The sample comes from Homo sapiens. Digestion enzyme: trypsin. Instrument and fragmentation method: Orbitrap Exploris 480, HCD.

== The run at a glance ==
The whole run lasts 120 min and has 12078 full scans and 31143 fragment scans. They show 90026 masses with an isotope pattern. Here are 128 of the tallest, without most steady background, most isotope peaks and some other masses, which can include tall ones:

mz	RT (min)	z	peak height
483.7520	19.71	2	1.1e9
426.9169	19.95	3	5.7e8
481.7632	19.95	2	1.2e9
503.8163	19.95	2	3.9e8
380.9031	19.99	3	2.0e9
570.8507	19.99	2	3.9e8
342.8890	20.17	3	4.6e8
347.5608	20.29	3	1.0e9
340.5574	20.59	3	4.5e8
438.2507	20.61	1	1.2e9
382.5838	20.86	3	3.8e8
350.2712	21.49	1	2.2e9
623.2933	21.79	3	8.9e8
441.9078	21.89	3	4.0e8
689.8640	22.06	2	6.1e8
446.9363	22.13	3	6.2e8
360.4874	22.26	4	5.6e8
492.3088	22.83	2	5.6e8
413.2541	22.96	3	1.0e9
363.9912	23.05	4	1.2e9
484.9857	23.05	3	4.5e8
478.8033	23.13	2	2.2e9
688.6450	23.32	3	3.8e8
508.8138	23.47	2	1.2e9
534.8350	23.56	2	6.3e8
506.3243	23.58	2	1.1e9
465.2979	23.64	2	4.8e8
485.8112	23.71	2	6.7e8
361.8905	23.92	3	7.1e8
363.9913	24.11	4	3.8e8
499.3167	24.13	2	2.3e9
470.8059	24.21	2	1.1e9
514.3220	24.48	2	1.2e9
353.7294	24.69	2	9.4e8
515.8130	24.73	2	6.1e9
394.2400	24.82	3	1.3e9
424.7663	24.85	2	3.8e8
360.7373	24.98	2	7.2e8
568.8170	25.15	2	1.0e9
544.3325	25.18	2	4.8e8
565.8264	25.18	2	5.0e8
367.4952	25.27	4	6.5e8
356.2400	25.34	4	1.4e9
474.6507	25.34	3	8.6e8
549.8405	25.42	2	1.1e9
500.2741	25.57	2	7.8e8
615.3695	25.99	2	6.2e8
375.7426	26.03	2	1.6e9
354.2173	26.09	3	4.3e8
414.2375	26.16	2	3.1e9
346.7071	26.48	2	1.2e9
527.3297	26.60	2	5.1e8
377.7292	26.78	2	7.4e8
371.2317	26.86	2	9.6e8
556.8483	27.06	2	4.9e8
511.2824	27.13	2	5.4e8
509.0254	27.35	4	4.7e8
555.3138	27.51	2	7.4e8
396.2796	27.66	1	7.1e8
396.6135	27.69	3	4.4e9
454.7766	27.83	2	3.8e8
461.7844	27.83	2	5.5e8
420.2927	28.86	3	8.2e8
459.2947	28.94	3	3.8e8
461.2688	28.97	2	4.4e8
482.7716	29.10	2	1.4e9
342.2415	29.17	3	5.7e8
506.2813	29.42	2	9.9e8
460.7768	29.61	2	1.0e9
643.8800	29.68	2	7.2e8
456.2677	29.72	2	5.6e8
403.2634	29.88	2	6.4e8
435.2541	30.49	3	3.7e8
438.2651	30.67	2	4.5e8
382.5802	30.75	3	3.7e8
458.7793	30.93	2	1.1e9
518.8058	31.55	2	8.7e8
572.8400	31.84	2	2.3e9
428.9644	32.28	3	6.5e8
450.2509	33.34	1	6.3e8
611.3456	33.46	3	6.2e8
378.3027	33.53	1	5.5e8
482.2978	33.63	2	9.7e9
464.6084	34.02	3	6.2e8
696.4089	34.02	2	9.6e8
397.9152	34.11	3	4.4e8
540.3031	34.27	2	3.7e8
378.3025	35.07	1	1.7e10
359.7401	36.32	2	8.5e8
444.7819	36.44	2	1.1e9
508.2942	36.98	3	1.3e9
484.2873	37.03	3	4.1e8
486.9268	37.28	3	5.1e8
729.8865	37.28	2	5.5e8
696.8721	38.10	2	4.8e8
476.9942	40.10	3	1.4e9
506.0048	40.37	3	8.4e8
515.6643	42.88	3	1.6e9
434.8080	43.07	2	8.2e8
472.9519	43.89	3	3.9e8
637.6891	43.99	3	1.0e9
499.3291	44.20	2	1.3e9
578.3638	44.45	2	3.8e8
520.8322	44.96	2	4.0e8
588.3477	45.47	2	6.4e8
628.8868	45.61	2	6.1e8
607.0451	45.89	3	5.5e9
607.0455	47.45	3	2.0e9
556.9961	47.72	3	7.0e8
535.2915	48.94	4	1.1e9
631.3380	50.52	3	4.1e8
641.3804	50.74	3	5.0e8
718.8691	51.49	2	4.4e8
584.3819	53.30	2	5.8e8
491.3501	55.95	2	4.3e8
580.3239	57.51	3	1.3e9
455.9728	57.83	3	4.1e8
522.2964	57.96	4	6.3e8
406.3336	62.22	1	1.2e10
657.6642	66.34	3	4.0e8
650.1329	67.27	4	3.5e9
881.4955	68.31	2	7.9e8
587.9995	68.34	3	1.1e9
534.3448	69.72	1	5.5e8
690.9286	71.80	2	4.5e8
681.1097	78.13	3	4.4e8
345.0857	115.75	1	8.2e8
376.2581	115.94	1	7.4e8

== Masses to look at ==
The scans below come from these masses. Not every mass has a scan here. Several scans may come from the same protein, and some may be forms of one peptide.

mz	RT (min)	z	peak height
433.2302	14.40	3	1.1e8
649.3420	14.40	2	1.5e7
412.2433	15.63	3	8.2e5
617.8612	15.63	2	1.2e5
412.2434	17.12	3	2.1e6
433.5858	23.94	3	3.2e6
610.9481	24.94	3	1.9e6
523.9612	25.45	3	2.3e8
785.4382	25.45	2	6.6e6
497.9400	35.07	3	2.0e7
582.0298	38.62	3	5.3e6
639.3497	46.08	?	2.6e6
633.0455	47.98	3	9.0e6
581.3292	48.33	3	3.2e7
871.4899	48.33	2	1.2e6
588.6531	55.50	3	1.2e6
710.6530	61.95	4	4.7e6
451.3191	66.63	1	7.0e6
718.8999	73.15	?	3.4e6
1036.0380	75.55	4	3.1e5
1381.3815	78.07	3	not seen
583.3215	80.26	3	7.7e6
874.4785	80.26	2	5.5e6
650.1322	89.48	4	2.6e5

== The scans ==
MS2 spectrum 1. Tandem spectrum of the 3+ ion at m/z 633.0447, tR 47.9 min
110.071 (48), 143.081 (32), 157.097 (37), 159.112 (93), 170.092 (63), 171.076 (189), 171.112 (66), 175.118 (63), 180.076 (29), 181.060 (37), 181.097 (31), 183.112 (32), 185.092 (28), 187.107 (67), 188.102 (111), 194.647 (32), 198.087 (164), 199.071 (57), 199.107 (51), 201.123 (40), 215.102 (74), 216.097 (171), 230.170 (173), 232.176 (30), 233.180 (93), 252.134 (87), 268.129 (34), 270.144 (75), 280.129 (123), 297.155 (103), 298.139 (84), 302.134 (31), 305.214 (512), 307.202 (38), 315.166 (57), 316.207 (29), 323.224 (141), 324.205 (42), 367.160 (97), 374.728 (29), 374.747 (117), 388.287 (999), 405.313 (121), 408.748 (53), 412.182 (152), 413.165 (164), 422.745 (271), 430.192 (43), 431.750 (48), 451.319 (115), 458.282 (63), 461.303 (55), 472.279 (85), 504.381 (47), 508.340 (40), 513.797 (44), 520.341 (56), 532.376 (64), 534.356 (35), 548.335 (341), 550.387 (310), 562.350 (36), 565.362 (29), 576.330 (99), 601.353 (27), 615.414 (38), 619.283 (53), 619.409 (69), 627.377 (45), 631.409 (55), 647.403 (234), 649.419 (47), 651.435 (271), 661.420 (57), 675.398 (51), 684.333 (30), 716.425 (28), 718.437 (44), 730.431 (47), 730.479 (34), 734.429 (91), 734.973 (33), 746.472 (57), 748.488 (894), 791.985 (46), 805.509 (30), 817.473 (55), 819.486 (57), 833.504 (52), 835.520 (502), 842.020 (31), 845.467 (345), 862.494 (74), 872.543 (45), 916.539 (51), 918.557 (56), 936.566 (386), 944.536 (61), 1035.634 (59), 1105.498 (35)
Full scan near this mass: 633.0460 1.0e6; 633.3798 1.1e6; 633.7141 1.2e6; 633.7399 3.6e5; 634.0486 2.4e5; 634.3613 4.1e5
Peak identities: 550.387 (y2 +K[TMTpro]V), 651.435 (y3 +T), 748.488 (y4 +P), 374.747 (y4++), 835.520 (y5 +S), 936.566 (y6 +T), 1035.634 (y7 +V), 791.985 (y9++ +DK[TMTpro]), 216.097 (b2 +QS), 315.166 (b3 +V), 430.192 (b4 +D), 862.494 (b5 +K[TMTpro]), 431.750 (b5++), 532.376 (y2-H2O), 730.479 (y4-H2O), 918.557 (y6-H2O), 198.087 (b2-H2O), 199.071 (b2-NH3), 297.155 (b3-H2O), 298.139 (b3-NH3), 412.182 (b4-H2O), 413.165 (b4-NH3), 845.467 (b5-NH3), 422.745 (b5-H2O++), 944.536 (b6-NH3), 472.279 (b6-H2O++), 188.102 (a2), 157.097 (internal SP-CO), 159.112 (internal SV-CO), 171.112 (internal PT-CO), 181.097 (internal PT-H2O), 183.112 (internal VT-H2O), 185.092 (internal SP), 187.107 (internal SV), 199.107 (internal PT), 201.123 (internal VT), 215.102 (internal VD), 302.134 (internal SVD), 520.341 (internal DK[TMTpro]-CO), 534.356 (internal TK[TMTpro]), 548.335 (internal DK[TMTpro]), 631.409 (internal PTK[TMTpro]), 647.403 (internal VDK[TMTpro]), 718.437 (internal SPTK[TMTpro]), 746.472 (internal VDK[TMTpro]V), 305.214 (whole tag)
Match: QSVDK[TMTpro]VTSPTK[TMTpro]V - very high
From: Caldesmon (CALD1, Q05682)

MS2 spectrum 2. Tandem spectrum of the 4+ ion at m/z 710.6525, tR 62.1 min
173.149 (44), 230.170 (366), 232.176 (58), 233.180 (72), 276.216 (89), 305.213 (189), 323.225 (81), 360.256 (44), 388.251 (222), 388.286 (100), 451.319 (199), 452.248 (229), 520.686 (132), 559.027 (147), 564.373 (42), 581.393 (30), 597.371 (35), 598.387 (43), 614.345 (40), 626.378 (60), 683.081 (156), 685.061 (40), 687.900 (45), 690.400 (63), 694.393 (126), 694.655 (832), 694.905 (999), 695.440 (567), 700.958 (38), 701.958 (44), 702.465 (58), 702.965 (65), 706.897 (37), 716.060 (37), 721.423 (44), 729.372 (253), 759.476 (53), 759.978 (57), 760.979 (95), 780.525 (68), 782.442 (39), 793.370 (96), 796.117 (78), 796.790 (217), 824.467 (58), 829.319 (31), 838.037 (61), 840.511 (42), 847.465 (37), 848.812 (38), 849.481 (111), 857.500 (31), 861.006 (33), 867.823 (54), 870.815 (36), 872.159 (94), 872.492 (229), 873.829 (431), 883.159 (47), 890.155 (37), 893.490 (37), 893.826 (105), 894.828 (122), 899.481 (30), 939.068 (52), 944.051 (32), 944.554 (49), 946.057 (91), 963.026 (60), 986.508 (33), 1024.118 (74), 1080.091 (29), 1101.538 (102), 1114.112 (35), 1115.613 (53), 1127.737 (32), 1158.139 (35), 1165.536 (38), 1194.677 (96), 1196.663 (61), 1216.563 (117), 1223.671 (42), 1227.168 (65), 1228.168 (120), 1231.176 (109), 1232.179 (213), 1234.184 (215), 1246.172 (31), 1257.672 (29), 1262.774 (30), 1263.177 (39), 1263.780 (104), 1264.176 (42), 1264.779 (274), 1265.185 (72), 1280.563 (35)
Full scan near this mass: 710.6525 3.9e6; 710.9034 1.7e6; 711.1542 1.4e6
Peak identities: 451.319 (y1 +K[TMTpro]), 598.387 (y2 +F), 695.440 (y3 +P), 1127.737 (y4 +K[TMTpro]), 564.373 (y4++), 780.525 (y5++ +K[TMTpro]), 520.686 (y5+++), 838.037 (y6++ +D), 559.027 (y6+++), 597.371 (y7+++ +D), 939.068 (y8++ +S), 626.378 (y8+++), 1024.118 (y10++ +GL), 683.081 (y10+++), 721.423 (y11+++ +D), 1194.677 (y13++ +PE), 796.790 (y13+++), 452.248 (b1 +[TMTpro]-M[Oxidation]), 793.370 (b4 +PED), 1165.536 (b8), 1280.563 (b9 +D), 614.345 (b3-CH4SO), 729.372 (b4-CH4SO), 899.481 (b6-CH4SO), 986.508 (b7-CH4SO), 1101.538 (b8-CH4SO), 1216.563 (b9-CH4SO), 694.655 (p-CH4SO++++), 305.213 (whole tag), 694.905 (p-CH4SO++++ iso1)
Match: [TMTpro]-M[Oxidation]PEDGLSDDK[TMTpro]K[TMTpro]PFK[TMTpro] - very high
From: Caldesmon (CALD1, Q05682)

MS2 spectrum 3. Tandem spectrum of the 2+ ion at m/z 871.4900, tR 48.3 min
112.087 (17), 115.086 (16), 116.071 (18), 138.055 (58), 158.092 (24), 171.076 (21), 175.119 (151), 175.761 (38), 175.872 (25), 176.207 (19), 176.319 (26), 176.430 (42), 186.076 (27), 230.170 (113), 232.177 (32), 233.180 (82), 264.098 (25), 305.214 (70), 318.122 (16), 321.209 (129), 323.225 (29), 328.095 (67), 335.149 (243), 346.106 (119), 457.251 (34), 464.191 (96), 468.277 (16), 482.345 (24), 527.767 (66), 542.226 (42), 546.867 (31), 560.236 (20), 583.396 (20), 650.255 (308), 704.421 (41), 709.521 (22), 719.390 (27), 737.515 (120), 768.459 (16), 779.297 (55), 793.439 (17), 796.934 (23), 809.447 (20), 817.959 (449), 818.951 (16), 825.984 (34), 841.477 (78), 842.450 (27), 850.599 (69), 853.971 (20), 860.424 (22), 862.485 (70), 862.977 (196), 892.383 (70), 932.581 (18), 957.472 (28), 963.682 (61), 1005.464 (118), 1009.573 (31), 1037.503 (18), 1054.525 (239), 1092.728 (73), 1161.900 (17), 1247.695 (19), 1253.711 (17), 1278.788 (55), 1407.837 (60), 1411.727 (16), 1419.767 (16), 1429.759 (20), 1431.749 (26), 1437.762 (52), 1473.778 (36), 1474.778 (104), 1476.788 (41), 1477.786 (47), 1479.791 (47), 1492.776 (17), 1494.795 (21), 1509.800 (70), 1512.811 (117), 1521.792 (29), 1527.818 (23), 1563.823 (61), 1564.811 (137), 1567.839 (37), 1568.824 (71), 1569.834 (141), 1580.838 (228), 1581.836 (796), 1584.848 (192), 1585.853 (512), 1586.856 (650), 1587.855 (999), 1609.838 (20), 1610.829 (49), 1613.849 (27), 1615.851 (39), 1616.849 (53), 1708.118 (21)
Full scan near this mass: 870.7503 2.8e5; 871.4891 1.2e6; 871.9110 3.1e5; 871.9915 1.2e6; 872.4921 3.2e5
Peak identities: 175.119 (y1 +R), 335.149 (y2 +C[Carbamidomethyl]), 464.191 (y3 +E), 650.255 (y5 +GE), 779.297 (y6 +E), 892.383 (y7 +L), 1005.464 (y8 +L), 737.515 (b1 +[TMTpro]-K[TMTpro]), 850.599 (b2 +L), 963.682 (b3 +L), 1092.728 (b4 +E), 546.867 (b4++), 1278.788 (b6 +GE), 1407.837 (b7 +E), 704.421 (b7++), 158.092 (y1-NH3), 318.122 (y2-NH3), 709.521 (a1), 862.485 (p-H2O++), 862.977 (p-NH3++), 112.087 (Imm-R-NH3), 305.214 (whole tag)
Match: [TMTpro]-K[TMTpro]LLEGEEC[Carbamidomethyl]R - very high
From: Keratin, type II cytoskeletal 2 epidermal (KRT2, P35908) (or a close relative), a common contaminant

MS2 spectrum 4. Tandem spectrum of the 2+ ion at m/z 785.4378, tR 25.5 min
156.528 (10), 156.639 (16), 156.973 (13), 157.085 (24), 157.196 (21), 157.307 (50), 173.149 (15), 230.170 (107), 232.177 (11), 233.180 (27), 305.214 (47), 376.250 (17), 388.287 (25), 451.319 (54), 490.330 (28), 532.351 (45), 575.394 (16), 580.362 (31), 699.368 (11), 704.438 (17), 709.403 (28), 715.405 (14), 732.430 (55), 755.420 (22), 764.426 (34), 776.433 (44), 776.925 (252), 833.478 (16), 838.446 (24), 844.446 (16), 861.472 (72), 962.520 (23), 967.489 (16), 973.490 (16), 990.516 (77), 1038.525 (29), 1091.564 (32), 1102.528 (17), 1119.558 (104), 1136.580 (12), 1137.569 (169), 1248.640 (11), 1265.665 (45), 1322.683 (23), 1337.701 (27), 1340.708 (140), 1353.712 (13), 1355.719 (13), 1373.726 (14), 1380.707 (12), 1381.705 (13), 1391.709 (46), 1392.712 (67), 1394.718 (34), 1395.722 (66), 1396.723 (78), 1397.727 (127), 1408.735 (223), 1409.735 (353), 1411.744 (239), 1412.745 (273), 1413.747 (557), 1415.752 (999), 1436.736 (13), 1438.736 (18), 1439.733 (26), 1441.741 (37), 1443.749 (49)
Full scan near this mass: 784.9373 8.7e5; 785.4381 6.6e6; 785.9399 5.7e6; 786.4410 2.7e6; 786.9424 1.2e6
Peak identities: 451.319 (y1 +K[TMTpro]), 580.362 (y2 +E), 709.403 (y3 +E), 838.446 (y4 +E), 967.489 (y5 +E), 1038.525 (y6 +A), 376.250 (b1 +[TMTpro]-A), 532.351 (b2 +R), 732.430 (b4 +AE), 861.472 (b5 +E), 990.516 (b6 +E), 1119.558 (b7 +E), 715.405 (b4-NH3), 844.446 (b5-NH3), 973.490 (b6-NH3), 1102.528 (b7-NH3), 575.394 (a3), 704.438 (a4), 833.478 (a5), 962.520 (a6), 1091.564 (a7), 776.433 (p-H2O++), 776.925 (p-NH3++), 305.214 (whole tag)
Match: [TMTpro]-ARAEEEEK[TMTpro] - very high
From: Caldesmon (CALD1, Q05682)

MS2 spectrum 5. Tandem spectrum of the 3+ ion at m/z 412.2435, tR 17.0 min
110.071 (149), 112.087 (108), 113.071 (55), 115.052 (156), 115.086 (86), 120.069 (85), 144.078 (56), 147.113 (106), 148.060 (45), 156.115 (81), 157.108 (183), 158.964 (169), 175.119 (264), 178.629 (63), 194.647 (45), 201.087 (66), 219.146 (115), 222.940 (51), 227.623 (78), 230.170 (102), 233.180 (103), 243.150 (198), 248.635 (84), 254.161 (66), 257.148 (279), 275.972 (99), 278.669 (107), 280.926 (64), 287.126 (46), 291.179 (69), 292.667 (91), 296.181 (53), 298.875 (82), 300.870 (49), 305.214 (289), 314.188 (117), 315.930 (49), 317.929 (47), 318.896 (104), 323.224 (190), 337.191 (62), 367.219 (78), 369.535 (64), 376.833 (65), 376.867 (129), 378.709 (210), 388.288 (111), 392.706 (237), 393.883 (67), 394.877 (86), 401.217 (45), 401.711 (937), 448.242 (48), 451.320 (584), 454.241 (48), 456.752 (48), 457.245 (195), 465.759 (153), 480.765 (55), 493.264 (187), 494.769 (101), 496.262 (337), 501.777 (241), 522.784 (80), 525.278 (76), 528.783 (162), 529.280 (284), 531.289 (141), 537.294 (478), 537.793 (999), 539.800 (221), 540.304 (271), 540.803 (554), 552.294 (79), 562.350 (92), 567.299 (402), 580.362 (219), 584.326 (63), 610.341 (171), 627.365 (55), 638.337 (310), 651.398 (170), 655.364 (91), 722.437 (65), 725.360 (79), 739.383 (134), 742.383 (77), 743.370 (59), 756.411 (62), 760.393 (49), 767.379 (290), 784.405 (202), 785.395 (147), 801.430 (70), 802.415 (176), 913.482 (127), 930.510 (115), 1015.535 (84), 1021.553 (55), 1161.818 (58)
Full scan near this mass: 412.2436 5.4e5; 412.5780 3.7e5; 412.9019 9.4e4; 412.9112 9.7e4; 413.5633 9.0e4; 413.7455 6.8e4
Peak identities: 451.320 (y1 +K[TMTpro]), 580.362 (y2 +E), 651.398 (y3 +A), 722.437 (y4 +A), 157.108 (b2++ +RR), 257.148 (b4++ +AE), 584.326 (b5 +A), 292.667 (b5++), 655.364 (b6 +A), 784.405 (b7 +E), 392.706 (b7++), 562.350 (y2-H2O), 296.181 (b2-NH3), 367.219 (b3-NH3), 496.262 (b4-NH3), 248.635 (b4-NH3++), 567.299 (b5-NH3), 638.337 (b6-NH3), 767.379 (b7-NH3), 627.365 (a6), 756.411 (a7), 112.087 (Imm-R-NH3), 305.214 (whole tag)
Match: RRAEAAEK[TMTpro] - very high
From: Caldesmon (CALD1, Q05682)

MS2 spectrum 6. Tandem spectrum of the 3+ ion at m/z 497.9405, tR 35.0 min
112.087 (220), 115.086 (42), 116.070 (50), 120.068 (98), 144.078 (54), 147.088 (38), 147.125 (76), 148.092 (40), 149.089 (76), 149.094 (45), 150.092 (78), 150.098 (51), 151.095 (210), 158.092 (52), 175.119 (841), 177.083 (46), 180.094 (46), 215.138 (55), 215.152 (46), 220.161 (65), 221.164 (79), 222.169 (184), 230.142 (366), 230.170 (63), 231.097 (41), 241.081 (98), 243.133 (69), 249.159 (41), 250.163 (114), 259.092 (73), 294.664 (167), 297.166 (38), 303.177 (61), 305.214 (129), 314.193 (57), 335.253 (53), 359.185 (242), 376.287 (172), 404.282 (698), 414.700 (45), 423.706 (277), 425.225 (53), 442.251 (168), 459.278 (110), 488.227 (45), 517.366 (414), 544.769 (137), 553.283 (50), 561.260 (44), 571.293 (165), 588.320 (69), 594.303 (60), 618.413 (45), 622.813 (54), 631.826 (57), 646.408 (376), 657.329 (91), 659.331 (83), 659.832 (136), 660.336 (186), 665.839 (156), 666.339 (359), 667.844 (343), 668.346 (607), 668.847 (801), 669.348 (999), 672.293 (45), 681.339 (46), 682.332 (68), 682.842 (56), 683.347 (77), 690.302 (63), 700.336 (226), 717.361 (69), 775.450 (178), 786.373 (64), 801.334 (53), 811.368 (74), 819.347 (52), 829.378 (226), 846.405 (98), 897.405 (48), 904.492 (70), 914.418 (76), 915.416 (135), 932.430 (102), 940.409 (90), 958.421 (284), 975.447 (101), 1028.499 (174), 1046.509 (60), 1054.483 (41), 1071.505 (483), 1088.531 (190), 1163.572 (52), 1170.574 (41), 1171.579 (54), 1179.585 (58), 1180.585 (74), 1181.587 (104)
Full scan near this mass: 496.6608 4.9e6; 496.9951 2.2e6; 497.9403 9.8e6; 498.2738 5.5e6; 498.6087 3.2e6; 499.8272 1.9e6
Peak identities: 175.119 (y1 +R), 459.278 (y3 +QR), 230.142 (y3++), 588.320 (y4 +E), 294.664 (y4++), 717.361 (y5 +E), 359.185 (y5++), 846.405 (y6 +E), 423.706 (y6++), 975.447 (y7 +E), 488.227 (y7++), 1088.531 (y8 +L), 544.769 (y8++), 404.282 (b1 +[TMTpro]-V), 517.366 (b2 +L), 646.408 (b3 +E), 775.450 (b4 +E), 904.492 (b5 +E), 158.092 (y1-NH3), 314.193 (y2-NH3), 442.251 (y3-NH3), 571.293 (y4-NH3), 700.336 (y5-NH3), 829.378 (y6-NH3), 414.700 (y6-H2O++), 958.421 (y7-NH3), 1071.505 (y8-NH3), 376.287 (a1), 618.413 (a3), 215.138 (internal LE-CO), 231.097 (internal EE-CO), 241.081 (internal EE-H2O), 243.133 (internal LE), 259.092 (internal EE), 112.087 (Imm-R-NH3), 305.214 (whole tag)
Match: [TMTpro]-VLEEEEQRR - very high
From: Caldesmon (CALD1, Q05682)

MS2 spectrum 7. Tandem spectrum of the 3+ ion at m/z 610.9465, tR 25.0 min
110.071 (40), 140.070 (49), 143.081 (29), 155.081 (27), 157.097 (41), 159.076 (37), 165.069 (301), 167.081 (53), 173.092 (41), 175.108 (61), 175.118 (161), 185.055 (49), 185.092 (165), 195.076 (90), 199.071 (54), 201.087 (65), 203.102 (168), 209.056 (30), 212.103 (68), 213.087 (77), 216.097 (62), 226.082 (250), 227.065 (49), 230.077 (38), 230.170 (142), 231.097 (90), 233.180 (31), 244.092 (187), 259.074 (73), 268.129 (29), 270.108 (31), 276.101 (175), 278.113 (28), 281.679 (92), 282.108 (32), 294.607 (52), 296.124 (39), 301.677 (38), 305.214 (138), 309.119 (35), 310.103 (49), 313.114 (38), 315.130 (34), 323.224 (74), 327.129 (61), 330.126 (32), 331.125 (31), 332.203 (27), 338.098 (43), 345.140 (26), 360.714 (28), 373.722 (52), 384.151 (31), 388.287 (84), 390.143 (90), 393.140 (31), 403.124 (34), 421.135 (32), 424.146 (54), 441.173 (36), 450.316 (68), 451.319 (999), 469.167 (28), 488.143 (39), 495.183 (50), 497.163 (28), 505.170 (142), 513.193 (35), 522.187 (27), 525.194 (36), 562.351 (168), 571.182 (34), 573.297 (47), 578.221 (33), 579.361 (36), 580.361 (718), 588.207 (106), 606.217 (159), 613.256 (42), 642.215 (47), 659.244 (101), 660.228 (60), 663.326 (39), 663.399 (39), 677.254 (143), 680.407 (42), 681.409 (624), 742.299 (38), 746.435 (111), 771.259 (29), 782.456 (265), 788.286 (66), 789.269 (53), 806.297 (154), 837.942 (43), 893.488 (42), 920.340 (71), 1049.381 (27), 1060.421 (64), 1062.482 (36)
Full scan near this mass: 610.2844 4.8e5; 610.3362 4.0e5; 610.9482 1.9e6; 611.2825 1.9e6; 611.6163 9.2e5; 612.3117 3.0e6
Peak identities: 451.319 (y1 +K[TMTpro]), 580.361 (y2 +E), 681.409 (y3 +T), 782.456 (y4 +T), 276.101 (b2 +M[Oxidation]Q), 390.143 (b3 +N), 505.170 (b4 +D), 606.217 (b5 +T), 677.254 (b6 +A), 806.297 (b7 +E), 920.340 (b8 +N), 1049.381 (b9 +E), 562.351 (y2-H2O), 281.679 (y2-H2O++), 663.399 (y3-H2O), 332.203 (y3-H2O++), 893.488 (y5-H2O), 212.103 (b2-CH4SO), 259.074 (b2-NH3), 441.173 (b4-CH4SO), 488.143 (b4-NH3), 588.207 (b5-H2O), 613.256 (b6-CH4SO), 659.244 (b6-H2O), 660.228 (b6-NH3), 742.299 (b7-CH4SO), 788.286 (b7-H2O), 789.269 (b7-NH3), 578.221 (a5), 155.081 (internal TA-H2O), 173.092 (internal TA), 175.108 (internal TT-CO), 185.092 (internal TT-H2O), 201.087 (internal AE), 203.102 (internal TT), 213.087 (internal ET-H2O), 216.097 (internal EN-CO), 226.082 (internal EN-H2O), 230.077 (internal ND), 231.097 (internal ET), 244.092 (internal EN), 313.114 (internal NDT-H2O), 315.130 (internal AEN), 327.129 (internal NET-H2O), 331.125 (internal NDT), 345.140 (internal NET), 305.214 (whole tag)
Match: M[Oxidation]QNDTAENETTEK[TMTpro] - very high
From: Caldesmon (CALD1, Q05682)

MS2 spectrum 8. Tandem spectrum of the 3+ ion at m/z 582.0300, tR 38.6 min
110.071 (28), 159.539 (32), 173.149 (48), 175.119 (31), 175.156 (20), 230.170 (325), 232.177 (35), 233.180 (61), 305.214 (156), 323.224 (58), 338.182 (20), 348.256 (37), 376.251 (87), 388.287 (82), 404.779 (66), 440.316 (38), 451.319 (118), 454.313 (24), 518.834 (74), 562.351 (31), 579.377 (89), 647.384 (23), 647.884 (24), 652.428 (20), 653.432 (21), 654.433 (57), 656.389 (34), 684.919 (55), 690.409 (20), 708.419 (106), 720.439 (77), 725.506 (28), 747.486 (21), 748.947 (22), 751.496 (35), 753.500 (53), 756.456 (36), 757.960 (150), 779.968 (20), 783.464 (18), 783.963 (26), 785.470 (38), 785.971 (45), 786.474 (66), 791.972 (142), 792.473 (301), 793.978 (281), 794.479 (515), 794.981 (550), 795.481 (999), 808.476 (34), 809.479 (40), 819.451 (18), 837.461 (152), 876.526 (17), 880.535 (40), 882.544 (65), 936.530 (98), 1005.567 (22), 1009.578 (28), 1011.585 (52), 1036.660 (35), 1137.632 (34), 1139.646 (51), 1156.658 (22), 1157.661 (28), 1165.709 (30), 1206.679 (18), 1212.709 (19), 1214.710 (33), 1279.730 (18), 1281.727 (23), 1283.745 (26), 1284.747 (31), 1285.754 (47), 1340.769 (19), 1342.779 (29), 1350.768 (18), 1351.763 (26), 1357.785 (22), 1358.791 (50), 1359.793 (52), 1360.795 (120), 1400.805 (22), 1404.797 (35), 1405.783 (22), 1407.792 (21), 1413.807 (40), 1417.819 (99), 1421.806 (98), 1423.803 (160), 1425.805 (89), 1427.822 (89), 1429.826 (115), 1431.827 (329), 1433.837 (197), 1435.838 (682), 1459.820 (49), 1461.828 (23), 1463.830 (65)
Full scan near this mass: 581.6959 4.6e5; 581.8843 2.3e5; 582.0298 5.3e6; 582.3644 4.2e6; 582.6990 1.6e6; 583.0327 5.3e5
Peak identities: 451.319 (y1 +K[TMTpro]), 579.377 (y2 +Q), 708.419 (y3 +E), 837.461 (y4 +E), 936.530 (y5 +V), 684.919 (y6++ +K[TMTpro]), 376.251 (b1 +[TMTpro]-A), 404.779 (b2++ +K[TMTpro]), 454.313 (b3++ +V), 1036.660 (b4 +E), 518.834 (b4++), 1165.709 (b5 +E), 647.384 (b6++ +Q), 562.351 (y2-NH3), 690.409 (y3-H2O), 819.451 (y4-H2O), 348.256 (a1), 305.214 (whole tag), 647.884 (b6++ iso1)
Match: [TMTpro]-AK[TMTpro]VEEQK[TMTpro] - high
From: Caldesmon (CALD1, Q05682)

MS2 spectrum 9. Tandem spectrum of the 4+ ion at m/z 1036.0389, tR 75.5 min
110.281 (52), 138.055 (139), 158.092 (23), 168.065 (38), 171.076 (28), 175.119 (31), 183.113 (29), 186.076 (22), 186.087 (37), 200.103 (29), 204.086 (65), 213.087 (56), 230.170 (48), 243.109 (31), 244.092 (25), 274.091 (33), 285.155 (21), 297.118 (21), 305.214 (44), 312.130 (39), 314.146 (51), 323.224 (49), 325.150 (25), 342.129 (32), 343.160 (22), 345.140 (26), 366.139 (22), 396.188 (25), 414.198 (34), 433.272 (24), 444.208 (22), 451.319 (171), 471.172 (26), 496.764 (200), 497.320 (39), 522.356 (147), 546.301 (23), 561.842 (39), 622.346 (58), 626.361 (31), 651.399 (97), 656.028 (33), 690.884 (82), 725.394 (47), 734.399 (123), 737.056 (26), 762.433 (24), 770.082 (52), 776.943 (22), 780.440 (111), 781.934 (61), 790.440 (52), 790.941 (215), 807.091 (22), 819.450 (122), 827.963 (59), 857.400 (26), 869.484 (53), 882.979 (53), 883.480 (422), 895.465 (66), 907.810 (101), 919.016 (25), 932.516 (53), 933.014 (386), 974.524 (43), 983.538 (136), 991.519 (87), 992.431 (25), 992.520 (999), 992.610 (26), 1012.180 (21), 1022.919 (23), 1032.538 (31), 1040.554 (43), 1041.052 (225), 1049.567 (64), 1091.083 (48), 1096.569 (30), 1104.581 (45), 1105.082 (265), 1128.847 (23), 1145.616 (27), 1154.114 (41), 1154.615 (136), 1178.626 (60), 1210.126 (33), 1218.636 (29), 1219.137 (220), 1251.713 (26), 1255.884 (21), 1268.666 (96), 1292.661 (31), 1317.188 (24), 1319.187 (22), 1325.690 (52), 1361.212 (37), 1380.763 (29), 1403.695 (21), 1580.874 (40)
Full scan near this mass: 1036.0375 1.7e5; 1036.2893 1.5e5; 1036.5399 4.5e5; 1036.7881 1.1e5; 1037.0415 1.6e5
Peak identities: 451.319 (y1 +K[TMTpro]), 522.356 (y2 +A), 651.399 (y3 +E), 780.440 (y4 +E), 895.465 (y5 +D), 992.520 (y6 +P), 496.764 (y6++), 546.301 (y7++ +V), 1178.626 (y8 +S), 1292.661 (y9 +N), 433.272 (b1 +[TMTpro]-Q), 497.320 (b3++ +K[TMTpro]Q), 561.842 (b4++ +E), 1251.713 (b5 +E), 626.361 (b5++), 1380.763 (b6 +E), 690.884 (b6++), 734.399 (b7++ +S), 1580.874 (b8 +L), 790.941 (b8++), 819.450 (b9++ +G), 883.480 (b10++ +Q), 933.014 (b11++ +V), 983.538 (b12++ +T), 1041.052 (b13++ +D), 1105.082 (b14++ +Q), 1154.615 (b15++ +V), 1219.137 (b16++ +E), 1268.666 (b17++ +V), 1325.690 (b18++ +N), 1361.212 (b19++ +A), 762.433 (y4-H2O), 1403.695 (y10-NH3), 725.394 (b7-H2O++), 781.934 (b8-H2O++), 1032.538 (b13-NH3++), 1096.569 (b14-NH3++), 1145.616 (b15-H2O++), 1210.126 (b16-H2O++), 1317.188 (b18-NH3++), 158.092 (internal GQ-CO), 186.087 (internal GQ), 200.103 (internal AQ), 213.087 (internal PD), 243.109 (internal QN), 244.092 (internal DQ), 285.155 (internal GQV), 314.146 (internal NAQ), 342.129 (internal PDE), 343.160 (internal DQV), 345.140 (internal TDQ), 414.198 (internal EVNA), 444.208 (internal QVTD), 471.172 (internal PDEE), 305.214 (whole tag)
Match: [TMTpro]-QK[TMTpro]QEEESLGQVTDQVEVNAQNSVPDEEAK[TMTpro] - very high
From: Caldesmon (CALD1, Q05682)

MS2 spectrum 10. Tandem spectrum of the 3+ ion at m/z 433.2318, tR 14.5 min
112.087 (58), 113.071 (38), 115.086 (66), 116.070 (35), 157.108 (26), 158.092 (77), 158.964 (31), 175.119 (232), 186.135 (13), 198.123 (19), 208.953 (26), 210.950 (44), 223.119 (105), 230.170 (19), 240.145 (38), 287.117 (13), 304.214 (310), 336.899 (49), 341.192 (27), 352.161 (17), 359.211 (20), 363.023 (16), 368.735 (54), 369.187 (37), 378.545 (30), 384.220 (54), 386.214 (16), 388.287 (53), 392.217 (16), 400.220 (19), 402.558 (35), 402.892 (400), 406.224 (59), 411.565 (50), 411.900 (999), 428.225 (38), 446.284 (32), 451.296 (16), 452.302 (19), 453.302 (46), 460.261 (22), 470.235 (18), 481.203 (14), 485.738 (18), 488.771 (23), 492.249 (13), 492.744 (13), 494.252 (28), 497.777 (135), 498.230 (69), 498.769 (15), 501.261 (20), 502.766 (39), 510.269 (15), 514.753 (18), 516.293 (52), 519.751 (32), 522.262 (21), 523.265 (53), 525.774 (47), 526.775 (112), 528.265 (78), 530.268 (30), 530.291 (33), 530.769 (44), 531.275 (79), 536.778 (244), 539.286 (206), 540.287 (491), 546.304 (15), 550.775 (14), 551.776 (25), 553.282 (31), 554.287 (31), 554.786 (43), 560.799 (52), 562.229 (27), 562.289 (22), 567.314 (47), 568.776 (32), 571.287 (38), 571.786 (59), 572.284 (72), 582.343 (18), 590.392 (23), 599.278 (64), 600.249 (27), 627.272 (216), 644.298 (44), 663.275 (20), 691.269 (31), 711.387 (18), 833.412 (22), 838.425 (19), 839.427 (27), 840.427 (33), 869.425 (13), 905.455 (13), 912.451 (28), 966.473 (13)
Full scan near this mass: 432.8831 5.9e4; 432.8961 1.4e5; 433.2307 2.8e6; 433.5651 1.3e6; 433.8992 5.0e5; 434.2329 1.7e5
Peak identities: 175.119 (y1 +R), 304.214 (y2++ +K[TMTpro]), 368.735 (y3++ +E), 497.777 (y5++ +EE), 384.220 (y6+++ +R), 562.229 (b4), 691.269 (b5 +E), 562.289 (b6++ +K[TMTpro]), 157.108 (y1-H2O), 158.092 (y1-NH3), 590.392 (y2-NH3), 488.771 (y5-H2O++), 567.314 (y6-NH3++), 240.145 (b2-CH4SO), 287.117 (b2-NH3), 369.187 (b3-CH4SO), 498.230 (b4-CH4SO), 627.272 (b5-CH4SO), 553.282 (b6-H2O++), 663.275 (a5), 411.900 (p-CH4SO+++), 112.087 (Imm-R-NH3)
Match: M[Oxidation]REEEK[TMTpro]R - high
From: Caldesmon (CALD1, Q05682)

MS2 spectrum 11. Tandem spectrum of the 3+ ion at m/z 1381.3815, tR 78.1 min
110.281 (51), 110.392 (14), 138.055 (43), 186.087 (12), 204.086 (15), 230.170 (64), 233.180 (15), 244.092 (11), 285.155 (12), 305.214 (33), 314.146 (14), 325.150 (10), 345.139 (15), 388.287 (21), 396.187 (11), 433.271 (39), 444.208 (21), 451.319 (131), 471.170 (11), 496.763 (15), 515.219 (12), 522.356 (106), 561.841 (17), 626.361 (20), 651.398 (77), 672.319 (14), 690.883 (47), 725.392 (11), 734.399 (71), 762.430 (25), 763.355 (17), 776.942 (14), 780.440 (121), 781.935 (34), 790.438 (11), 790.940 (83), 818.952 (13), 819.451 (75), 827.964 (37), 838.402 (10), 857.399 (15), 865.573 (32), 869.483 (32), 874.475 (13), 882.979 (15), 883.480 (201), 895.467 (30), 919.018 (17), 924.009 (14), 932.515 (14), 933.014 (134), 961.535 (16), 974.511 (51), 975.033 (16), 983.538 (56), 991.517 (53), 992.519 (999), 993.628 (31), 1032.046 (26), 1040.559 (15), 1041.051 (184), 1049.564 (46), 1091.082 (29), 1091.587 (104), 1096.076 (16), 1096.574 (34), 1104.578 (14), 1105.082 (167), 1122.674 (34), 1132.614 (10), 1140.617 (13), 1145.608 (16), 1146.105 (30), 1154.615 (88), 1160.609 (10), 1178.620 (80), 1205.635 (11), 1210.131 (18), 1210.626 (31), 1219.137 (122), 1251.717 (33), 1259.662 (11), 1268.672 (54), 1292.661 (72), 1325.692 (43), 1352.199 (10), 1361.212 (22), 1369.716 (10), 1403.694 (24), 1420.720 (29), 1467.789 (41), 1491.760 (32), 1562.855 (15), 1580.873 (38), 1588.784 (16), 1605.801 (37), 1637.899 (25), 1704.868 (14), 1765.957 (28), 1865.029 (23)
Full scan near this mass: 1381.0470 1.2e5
Peak identities: 451.319 (y1 +K[TMTpro]), 522.356 (y2 +A), 651.398 (y3 +E), 780.440 (y4 +E), 895.467 (y5 +D), 992.519 (y6 +P), 496.763 (y6++), 1091.587 (y7 +V), 1178.620 (y8 +S), 1292.661 (y9 +N), 1420.720 (y10 +Q), 1491.760 (y11 +A), 1605.801 (y12 +N), 1704.868 (y13 +V), 433.271 (b1 +[TMTpro]-Q), 865.573 (b2 +K[TMTpro]), 993.628 (b3 +Q), 1122.674 (b4 +E), 561.841 (b4++), 1251.717 (b5 +E), 626.361 (b5++), 690.883 (b6++ +E), 1467.789 (b7 +S), 734.399 (b7++), 1580.873 (b8 +L), 790.940 (b8++), 1637.899 (b9 +G), 819.451 (b9++), 1765.957 (b10 +Q), 883.480 (b10++), 1865.029 (b11 +V), 933.014 (b11++), 983.538 (b12++ +T), 1041.051 (b13++ +D), 1105.082 (b14++ +Q), 1154.615 (b15++ +V), 1219.137 (b16++ +E), 1268.672 (b17++ +V), 1325.692 (b18++ +N), 1361.212 (b19++ +A), 762.430 (y4-H2O), 974.511 (y6-H2O), 1160.609 (y8-H2O), 1403.694 (y10-NH3), 1588.784 (y12-NH3), 725.392 (b7-H2O++), 1562.855 (b8-H2O), 781.935 (b8-H2O++), 874.475 (b10-H2O++), 924.009 (b11-H2O++), 975.033 (b12-NH3++), 1032.046 (b13-H2O++), 1096.076 (b14-H2O++), 1096.574 (b14-NH3++), 1145.608 (b15-H2O++), 1146.105 (b15-NH3++), 1210.131 (b16-H2O++), 1210.626 (b16-NH3++), 1259.662 (b17-H2O++), 1352.199 (b19-H2O++), 186.087 (internal GQ), 244.092 (internal DQ), 285.155 (internal GQV), 314.146 (internal NAQ), 345.139 (internal TDQ), 444.208 (internal QVTD), 471.170 (internal PDEE), 305.214 (whole tag)
Match: [TMTpro]-QK[TMTpro]QEEESLGQVTDQVEVNAQNSVPDEEAK[TMTpro] isolated at M+1 - very high
From: Caldesmon (CALD1, Q05682)

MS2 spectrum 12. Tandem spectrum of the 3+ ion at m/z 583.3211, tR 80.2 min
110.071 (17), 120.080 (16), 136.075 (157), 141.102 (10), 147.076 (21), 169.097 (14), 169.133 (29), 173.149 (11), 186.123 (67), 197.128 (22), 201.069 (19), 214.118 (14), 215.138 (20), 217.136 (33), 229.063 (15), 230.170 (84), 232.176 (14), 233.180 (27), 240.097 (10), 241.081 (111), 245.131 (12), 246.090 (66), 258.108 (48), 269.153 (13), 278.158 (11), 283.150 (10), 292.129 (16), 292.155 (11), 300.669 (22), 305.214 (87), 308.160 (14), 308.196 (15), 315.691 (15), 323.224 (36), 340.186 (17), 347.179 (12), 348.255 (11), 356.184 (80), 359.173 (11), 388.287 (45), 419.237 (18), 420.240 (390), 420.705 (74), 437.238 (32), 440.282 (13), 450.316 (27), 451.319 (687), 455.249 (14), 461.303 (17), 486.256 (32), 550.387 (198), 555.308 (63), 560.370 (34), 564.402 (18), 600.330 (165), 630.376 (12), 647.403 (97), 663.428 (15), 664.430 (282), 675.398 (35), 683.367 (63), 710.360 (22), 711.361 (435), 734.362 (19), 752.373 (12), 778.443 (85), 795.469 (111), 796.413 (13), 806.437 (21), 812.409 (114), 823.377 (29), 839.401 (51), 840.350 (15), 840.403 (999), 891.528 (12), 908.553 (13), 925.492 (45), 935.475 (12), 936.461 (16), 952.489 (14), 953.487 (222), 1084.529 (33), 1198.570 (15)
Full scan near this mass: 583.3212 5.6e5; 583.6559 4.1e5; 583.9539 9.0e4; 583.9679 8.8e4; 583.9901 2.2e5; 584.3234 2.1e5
Peak identities: 451.319 (y1 +K[TMTpro]), 550.387 (y2 +V), 664.430 (y3 +N), 795.469 (y4 +M), 908.553 (y5 +L), 420.240 (b1 +[TMTpro]-D), 711.361 (b3 +YQ), 840.403 (b4 +E), 953.487 (b5 +L), 1084.529 (b6 +M), 1198.570 (b7 +N), 647.403 (y3-NH3), 778.443 (y4-NH3), 891.528 (y5-NH3), 823.377 (b4-NH3), 935.475 (b5-H2O), 936.461 (b5-NH3), 555.308 (a2), 683.367 (a3), 812.409 (a4), 925.492 (a5), 186.123 (internal NV-CO), 214.118 (internal NV), 217.136 (internal LM-CO), 240.097 (internal QE-H2O), 245.131 (internal LM), 246.090 (internal MN), 258.108 (internal QE), 292.129 (internal YQ), 359.173 (internal LMN), 136.075 (Imm-Y), 305.214 (whole tag)
Match: [TMTpro]-DYQELMNVK[TMTpro] - very high
From: Keratin, type II cytoskeletal 2 epidermal (KRT2, P35908) (or a close relative), a common contaminant

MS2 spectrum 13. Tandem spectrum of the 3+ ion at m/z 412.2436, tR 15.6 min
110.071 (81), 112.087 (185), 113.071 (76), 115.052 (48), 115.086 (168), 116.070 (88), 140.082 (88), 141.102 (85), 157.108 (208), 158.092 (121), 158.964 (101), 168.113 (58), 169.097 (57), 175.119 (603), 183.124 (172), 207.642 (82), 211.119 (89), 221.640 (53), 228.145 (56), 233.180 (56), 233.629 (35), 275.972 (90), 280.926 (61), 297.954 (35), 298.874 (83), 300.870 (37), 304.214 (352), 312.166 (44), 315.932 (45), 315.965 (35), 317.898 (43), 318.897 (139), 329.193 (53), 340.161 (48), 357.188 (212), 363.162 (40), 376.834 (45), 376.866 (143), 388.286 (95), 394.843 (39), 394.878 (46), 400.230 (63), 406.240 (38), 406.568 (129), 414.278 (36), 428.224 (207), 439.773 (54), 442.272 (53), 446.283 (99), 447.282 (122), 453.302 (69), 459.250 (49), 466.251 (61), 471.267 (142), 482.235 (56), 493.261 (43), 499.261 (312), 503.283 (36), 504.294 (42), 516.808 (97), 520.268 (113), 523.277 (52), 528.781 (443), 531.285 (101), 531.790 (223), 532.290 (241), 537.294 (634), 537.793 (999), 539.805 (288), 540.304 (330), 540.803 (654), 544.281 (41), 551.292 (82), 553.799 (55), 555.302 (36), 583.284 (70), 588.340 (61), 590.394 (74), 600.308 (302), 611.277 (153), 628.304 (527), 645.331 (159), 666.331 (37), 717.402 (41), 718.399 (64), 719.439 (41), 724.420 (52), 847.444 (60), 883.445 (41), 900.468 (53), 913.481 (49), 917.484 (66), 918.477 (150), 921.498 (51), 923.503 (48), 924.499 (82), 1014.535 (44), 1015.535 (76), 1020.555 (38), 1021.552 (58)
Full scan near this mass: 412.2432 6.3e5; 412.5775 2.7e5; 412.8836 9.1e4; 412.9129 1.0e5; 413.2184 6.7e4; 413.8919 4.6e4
Peak identities: 175.119 (y1 +R), 304.214 (y2++ +K[TMTpro]), 439.773 (y5++ +AAE), 504.294 (y6++ +E), 228.145 (b2 +RA), 357.188 (b3 +E), 428.224 (b4 +A), 499.261 (b5 +A), 628.304 (b6 +E), 157.108 (y1-H2O), 158.092 (y1-NH3), 590.394 (y2-NH3), 719.439 (y3-NH3), 211.119 (b2-NH3), 340.161 (b3-NH3), 482.235 (b5-NH3), 611.277 (b6-NH3), 329.193 (a3), 400.230 (a4), 471.267 (a5), 600.308 (a6), 406.240 (p-H2O+++), 406.568 (p-NH3+++), 112.087 (Imm-R-NH3)
Match: RAEAAEK[TMTpro]R - very high
From: Caldesmon (CALD1, Q05682)

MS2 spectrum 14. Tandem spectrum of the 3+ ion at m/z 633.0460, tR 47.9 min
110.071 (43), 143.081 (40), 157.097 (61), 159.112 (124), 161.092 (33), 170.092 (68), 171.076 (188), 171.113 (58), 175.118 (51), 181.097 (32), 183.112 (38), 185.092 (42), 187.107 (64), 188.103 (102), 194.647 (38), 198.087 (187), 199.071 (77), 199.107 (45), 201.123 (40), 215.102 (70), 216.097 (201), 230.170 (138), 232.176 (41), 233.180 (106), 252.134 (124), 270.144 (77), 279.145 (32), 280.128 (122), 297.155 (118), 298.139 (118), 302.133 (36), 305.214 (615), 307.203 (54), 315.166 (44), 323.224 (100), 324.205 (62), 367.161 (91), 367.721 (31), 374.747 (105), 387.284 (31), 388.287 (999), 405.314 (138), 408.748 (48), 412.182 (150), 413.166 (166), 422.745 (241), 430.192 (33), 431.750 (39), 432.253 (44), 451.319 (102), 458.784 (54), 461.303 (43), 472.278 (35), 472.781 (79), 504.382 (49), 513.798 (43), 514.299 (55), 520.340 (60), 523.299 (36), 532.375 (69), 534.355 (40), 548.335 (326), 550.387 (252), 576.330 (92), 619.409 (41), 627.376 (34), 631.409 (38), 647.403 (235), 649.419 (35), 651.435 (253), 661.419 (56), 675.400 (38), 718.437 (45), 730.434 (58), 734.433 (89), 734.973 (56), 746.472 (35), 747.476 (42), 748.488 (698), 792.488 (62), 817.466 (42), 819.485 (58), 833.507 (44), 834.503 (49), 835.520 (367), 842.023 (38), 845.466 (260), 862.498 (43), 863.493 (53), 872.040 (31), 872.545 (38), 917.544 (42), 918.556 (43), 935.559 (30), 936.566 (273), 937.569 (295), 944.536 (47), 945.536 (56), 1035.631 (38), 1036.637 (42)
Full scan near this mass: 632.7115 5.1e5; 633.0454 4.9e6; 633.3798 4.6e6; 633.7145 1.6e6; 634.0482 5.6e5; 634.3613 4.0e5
Same precursor as scan 1 and at about the same time. Recurring here: scan 1's b5++, y2, y3, y4, y4++, y5, y6 and y7.
Peak identities: 550.387 (y2 +K[TMTpro]V), 651.435 (y3 +T), 748.488 (y4 +P), 374.747 (y4++), 835.520 (y5 +S), 936.566 (y6 +T), 1035.631 (y7 +V), 216.097 (b2 +QS), 315.166 (b3 +V), 430.192 (b4 +D), 862.498 (b5 +K[TMTpro]), 431.750 (b5++), 532.375 (y2-H2O), 918.556 (y6-H2O), 198.087 (b2-H2O), 199.071 (b2-NH3), 297.155 (b3-H2O), 298.139 (b3-NH3), 412.182 (b4-H2O), 413.166 (b4-NH3), 845.466 (b5-NH3), 422.745 (b5-H2O++), 944.536 (b6-NH3), 472.278 (b6-H2O++), 523.299 (b7-NH3++), 188.103 (a2), 834.503 (a5), 627.376 (p-NH3+++), 302.133 (internal SVD), 631.409 (internal PTK[TMTpro]), 647.403 (internal VDK[TMTpro]), 718.437 (internal SPTK[TMTpro]), 734.433 (internal SVDK[TMTpro]), 746.472 (internal VDK[TMTpro]V), 305.214 (whole tag), 937.569 (y6 iso1), 945.536 (b6-NH3 iso1), 1036.637 (y7 iso1)
Match: QSVDK[TMTpro]VTSPTK[TMTpro]V - very high
From: Caldesmon (CALD1, Q05682)

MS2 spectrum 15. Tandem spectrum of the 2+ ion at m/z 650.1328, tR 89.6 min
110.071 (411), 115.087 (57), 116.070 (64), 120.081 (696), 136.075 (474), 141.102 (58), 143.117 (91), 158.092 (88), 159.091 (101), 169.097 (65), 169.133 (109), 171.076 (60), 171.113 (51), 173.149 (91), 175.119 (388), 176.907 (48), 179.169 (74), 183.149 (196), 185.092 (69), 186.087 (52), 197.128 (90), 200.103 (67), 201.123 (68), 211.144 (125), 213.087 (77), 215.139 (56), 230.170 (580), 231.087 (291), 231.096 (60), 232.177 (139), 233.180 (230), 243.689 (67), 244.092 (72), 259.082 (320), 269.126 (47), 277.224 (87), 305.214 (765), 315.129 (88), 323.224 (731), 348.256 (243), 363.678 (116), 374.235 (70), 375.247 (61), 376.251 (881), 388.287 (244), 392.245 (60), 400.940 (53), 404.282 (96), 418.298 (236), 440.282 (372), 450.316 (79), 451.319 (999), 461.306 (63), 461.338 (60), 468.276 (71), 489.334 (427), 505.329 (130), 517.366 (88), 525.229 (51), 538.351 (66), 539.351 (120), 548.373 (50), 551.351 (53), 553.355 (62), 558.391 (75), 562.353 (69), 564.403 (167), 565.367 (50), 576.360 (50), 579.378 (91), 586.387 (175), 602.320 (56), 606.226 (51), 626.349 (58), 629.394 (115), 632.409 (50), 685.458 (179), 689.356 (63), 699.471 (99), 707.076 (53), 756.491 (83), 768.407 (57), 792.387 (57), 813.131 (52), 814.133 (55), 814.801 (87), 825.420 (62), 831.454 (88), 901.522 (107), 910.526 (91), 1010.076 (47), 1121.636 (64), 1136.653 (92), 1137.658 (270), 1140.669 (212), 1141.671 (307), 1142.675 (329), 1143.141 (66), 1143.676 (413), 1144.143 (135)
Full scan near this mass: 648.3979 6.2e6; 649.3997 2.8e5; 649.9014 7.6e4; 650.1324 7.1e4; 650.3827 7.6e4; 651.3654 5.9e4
Peak identities: no ion series assigned
Match: no peptide assigned

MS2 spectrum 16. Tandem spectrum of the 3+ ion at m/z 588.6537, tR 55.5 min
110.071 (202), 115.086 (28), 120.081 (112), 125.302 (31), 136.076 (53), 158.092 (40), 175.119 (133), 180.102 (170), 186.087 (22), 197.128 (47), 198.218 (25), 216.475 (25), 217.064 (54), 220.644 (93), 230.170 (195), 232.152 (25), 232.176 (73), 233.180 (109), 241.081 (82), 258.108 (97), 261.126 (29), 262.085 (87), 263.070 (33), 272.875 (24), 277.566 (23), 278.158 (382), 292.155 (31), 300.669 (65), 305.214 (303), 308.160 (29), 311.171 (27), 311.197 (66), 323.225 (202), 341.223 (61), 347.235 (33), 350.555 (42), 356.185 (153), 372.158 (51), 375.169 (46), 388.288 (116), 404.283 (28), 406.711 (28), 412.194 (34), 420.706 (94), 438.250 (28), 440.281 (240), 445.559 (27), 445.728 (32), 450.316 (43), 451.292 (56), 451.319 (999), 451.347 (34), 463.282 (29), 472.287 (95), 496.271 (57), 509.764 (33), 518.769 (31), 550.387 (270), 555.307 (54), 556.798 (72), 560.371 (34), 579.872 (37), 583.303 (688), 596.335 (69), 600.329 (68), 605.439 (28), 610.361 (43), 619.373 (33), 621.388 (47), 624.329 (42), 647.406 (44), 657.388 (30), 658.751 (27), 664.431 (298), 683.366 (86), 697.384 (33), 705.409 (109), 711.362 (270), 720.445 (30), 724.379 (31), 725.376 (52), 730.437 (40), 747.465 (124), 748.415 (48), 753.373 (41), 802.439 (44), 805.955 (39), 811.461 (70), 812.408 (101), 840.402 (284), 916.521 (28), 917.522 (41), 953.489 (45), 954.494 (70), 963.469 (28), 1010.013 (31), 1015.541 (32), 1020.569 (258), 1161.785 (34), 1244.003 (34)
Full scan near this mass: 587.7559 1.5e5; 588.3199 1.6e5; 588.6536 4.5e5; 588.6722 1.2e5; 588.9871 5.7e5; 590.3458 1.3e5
Relative to scan 12, this peptide measures about 16.00 Da heavier. Recurring here: scan 12's b3, b4, b5, y1, y2 and y3. Shifted by that mass: that scan's y4 to 811.461.
Peak identities: 451.319 (y1 +K[TMTpro]), 550.387 (y2 +V), 664.431 (y3 +N), 811.461 (y4 +M[Oxidation]), 583.303 (b2 +[TMTpro]-DY), 711.362 (b3 +Q), 840.402 (b4 +E), 953.489 (b5 +L), 647.406 (y3-NH3), 747.465 (y4-CH4SO), 555.307 (a2), 683.366 (a3), 812.408 (a4), 375.169 (internal LM[Oxidation]N), 136.076 (Imm-Y), 305.214 (whole tag)
Match: [TMTpro]-DYQELM[Oxidation]NVK[TMTpro] - very high
From: Keratin, type II cytoskeletal 2 epidermal (KRT2, P35908) (or a close relative), a common contaminant

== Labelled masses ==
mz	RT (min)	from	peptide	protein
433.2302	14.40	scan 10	M[Oxidation]REEEK[TMTpro]R	CALD1
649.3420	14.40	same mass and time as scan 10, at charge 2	M[Oxidation]REEEK[TMTpro]R	CALD1
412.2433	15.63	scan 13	RAEAAEK[TMTpro]R	CALD1
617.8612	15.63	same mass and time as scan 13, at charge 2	RAEAAEK[TMTpro]R	CALD1
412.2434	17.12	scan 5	RRAEAAEK[TMTpro]	CALD1
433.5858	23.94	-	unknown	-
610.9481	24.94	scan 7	M[Oxidation]QNDTAENETTEK[TMTpro]	CALD1
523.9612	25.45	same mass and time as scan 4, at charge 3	[TMTpro]-ARAEEEEK[TMTpro]	CALD1
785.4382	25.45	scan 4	[TMTpro]-ARAEEEEK[TMTpro]	CALD1
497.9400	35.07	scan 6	[TMTpro]-VLEEEEQRR	CALD1
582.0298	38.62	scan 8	[TMTpro]-AK[TMTpro]VEEQK[TMTpro]	CALD1
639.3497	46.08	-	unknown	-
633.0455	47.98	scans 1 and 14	QSVDK[TMTpro]VTSPTK[TMTpro]V	CALD1
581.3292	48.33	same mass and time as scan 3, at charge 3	[TMTpro]-K[TMTpro]LLEGEEC[Carbamidomethyl]R	KRT2 (or a close relative), a contaminant
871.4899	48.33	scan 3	[TMTpro]-K[TMTpro]LLEGEEC[Carbamidomethyl]R	KRT2 (or a close relative), a contaminant
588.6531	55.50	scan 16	[TMTpro]-DYQELM[Oxidation]NVK[TMTpro]	KRT2 (or a close relative), a contaminant
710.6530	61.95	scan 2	[TMTpro]-M[Oxidation]PEDGLSDDK[TMTpro]K[TMTpro]PFK[TMTpro]	CALD1
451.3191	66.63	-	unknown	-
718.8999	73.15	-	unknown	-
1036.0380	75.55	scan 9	[TMTpro]-QK[TMTpro]QEEESLGQVTDQVEVNAQNSVPDEEAK[TMTpro]	CALD1
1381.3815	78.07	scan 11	[TMTpro]-QK[TMTpro]QEEESLGQVTDQVEVNAQNSVPDEEAK[TMTpro] isolated at M+1	CALD1
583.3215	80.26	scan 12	[TMTpro]-DYQELMNVK[TMTpro]	KRT2 (or a close relative), a contaminant
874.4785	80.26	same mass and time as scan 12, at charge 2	[TMTpro]-DYQELMNVK[TMTpro]	KRT2 (or a close relative), a contaminant
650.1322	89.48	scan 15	unknown	-

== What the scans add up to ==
- Scans 1, 2, 4, 5, 6, 7, 8, 9, 10, 11, 13 and 14: 10 peptides of Caldesmon (CALD1, Q05682). These scans cover residues 52-80, 137-149, 317-323, 373-387, 578-586, 611-619, 622-635 and 782-793 of its 793 residues.
- Scans 3, 12 and 16: 2 peptides of Keratin, type II cytoskeletal 2 epidermal (KRT2, P35908), a common contaminant. These scans cover residues 462-470 and 482-490 of its 639 residues. Each could also come from a close relative.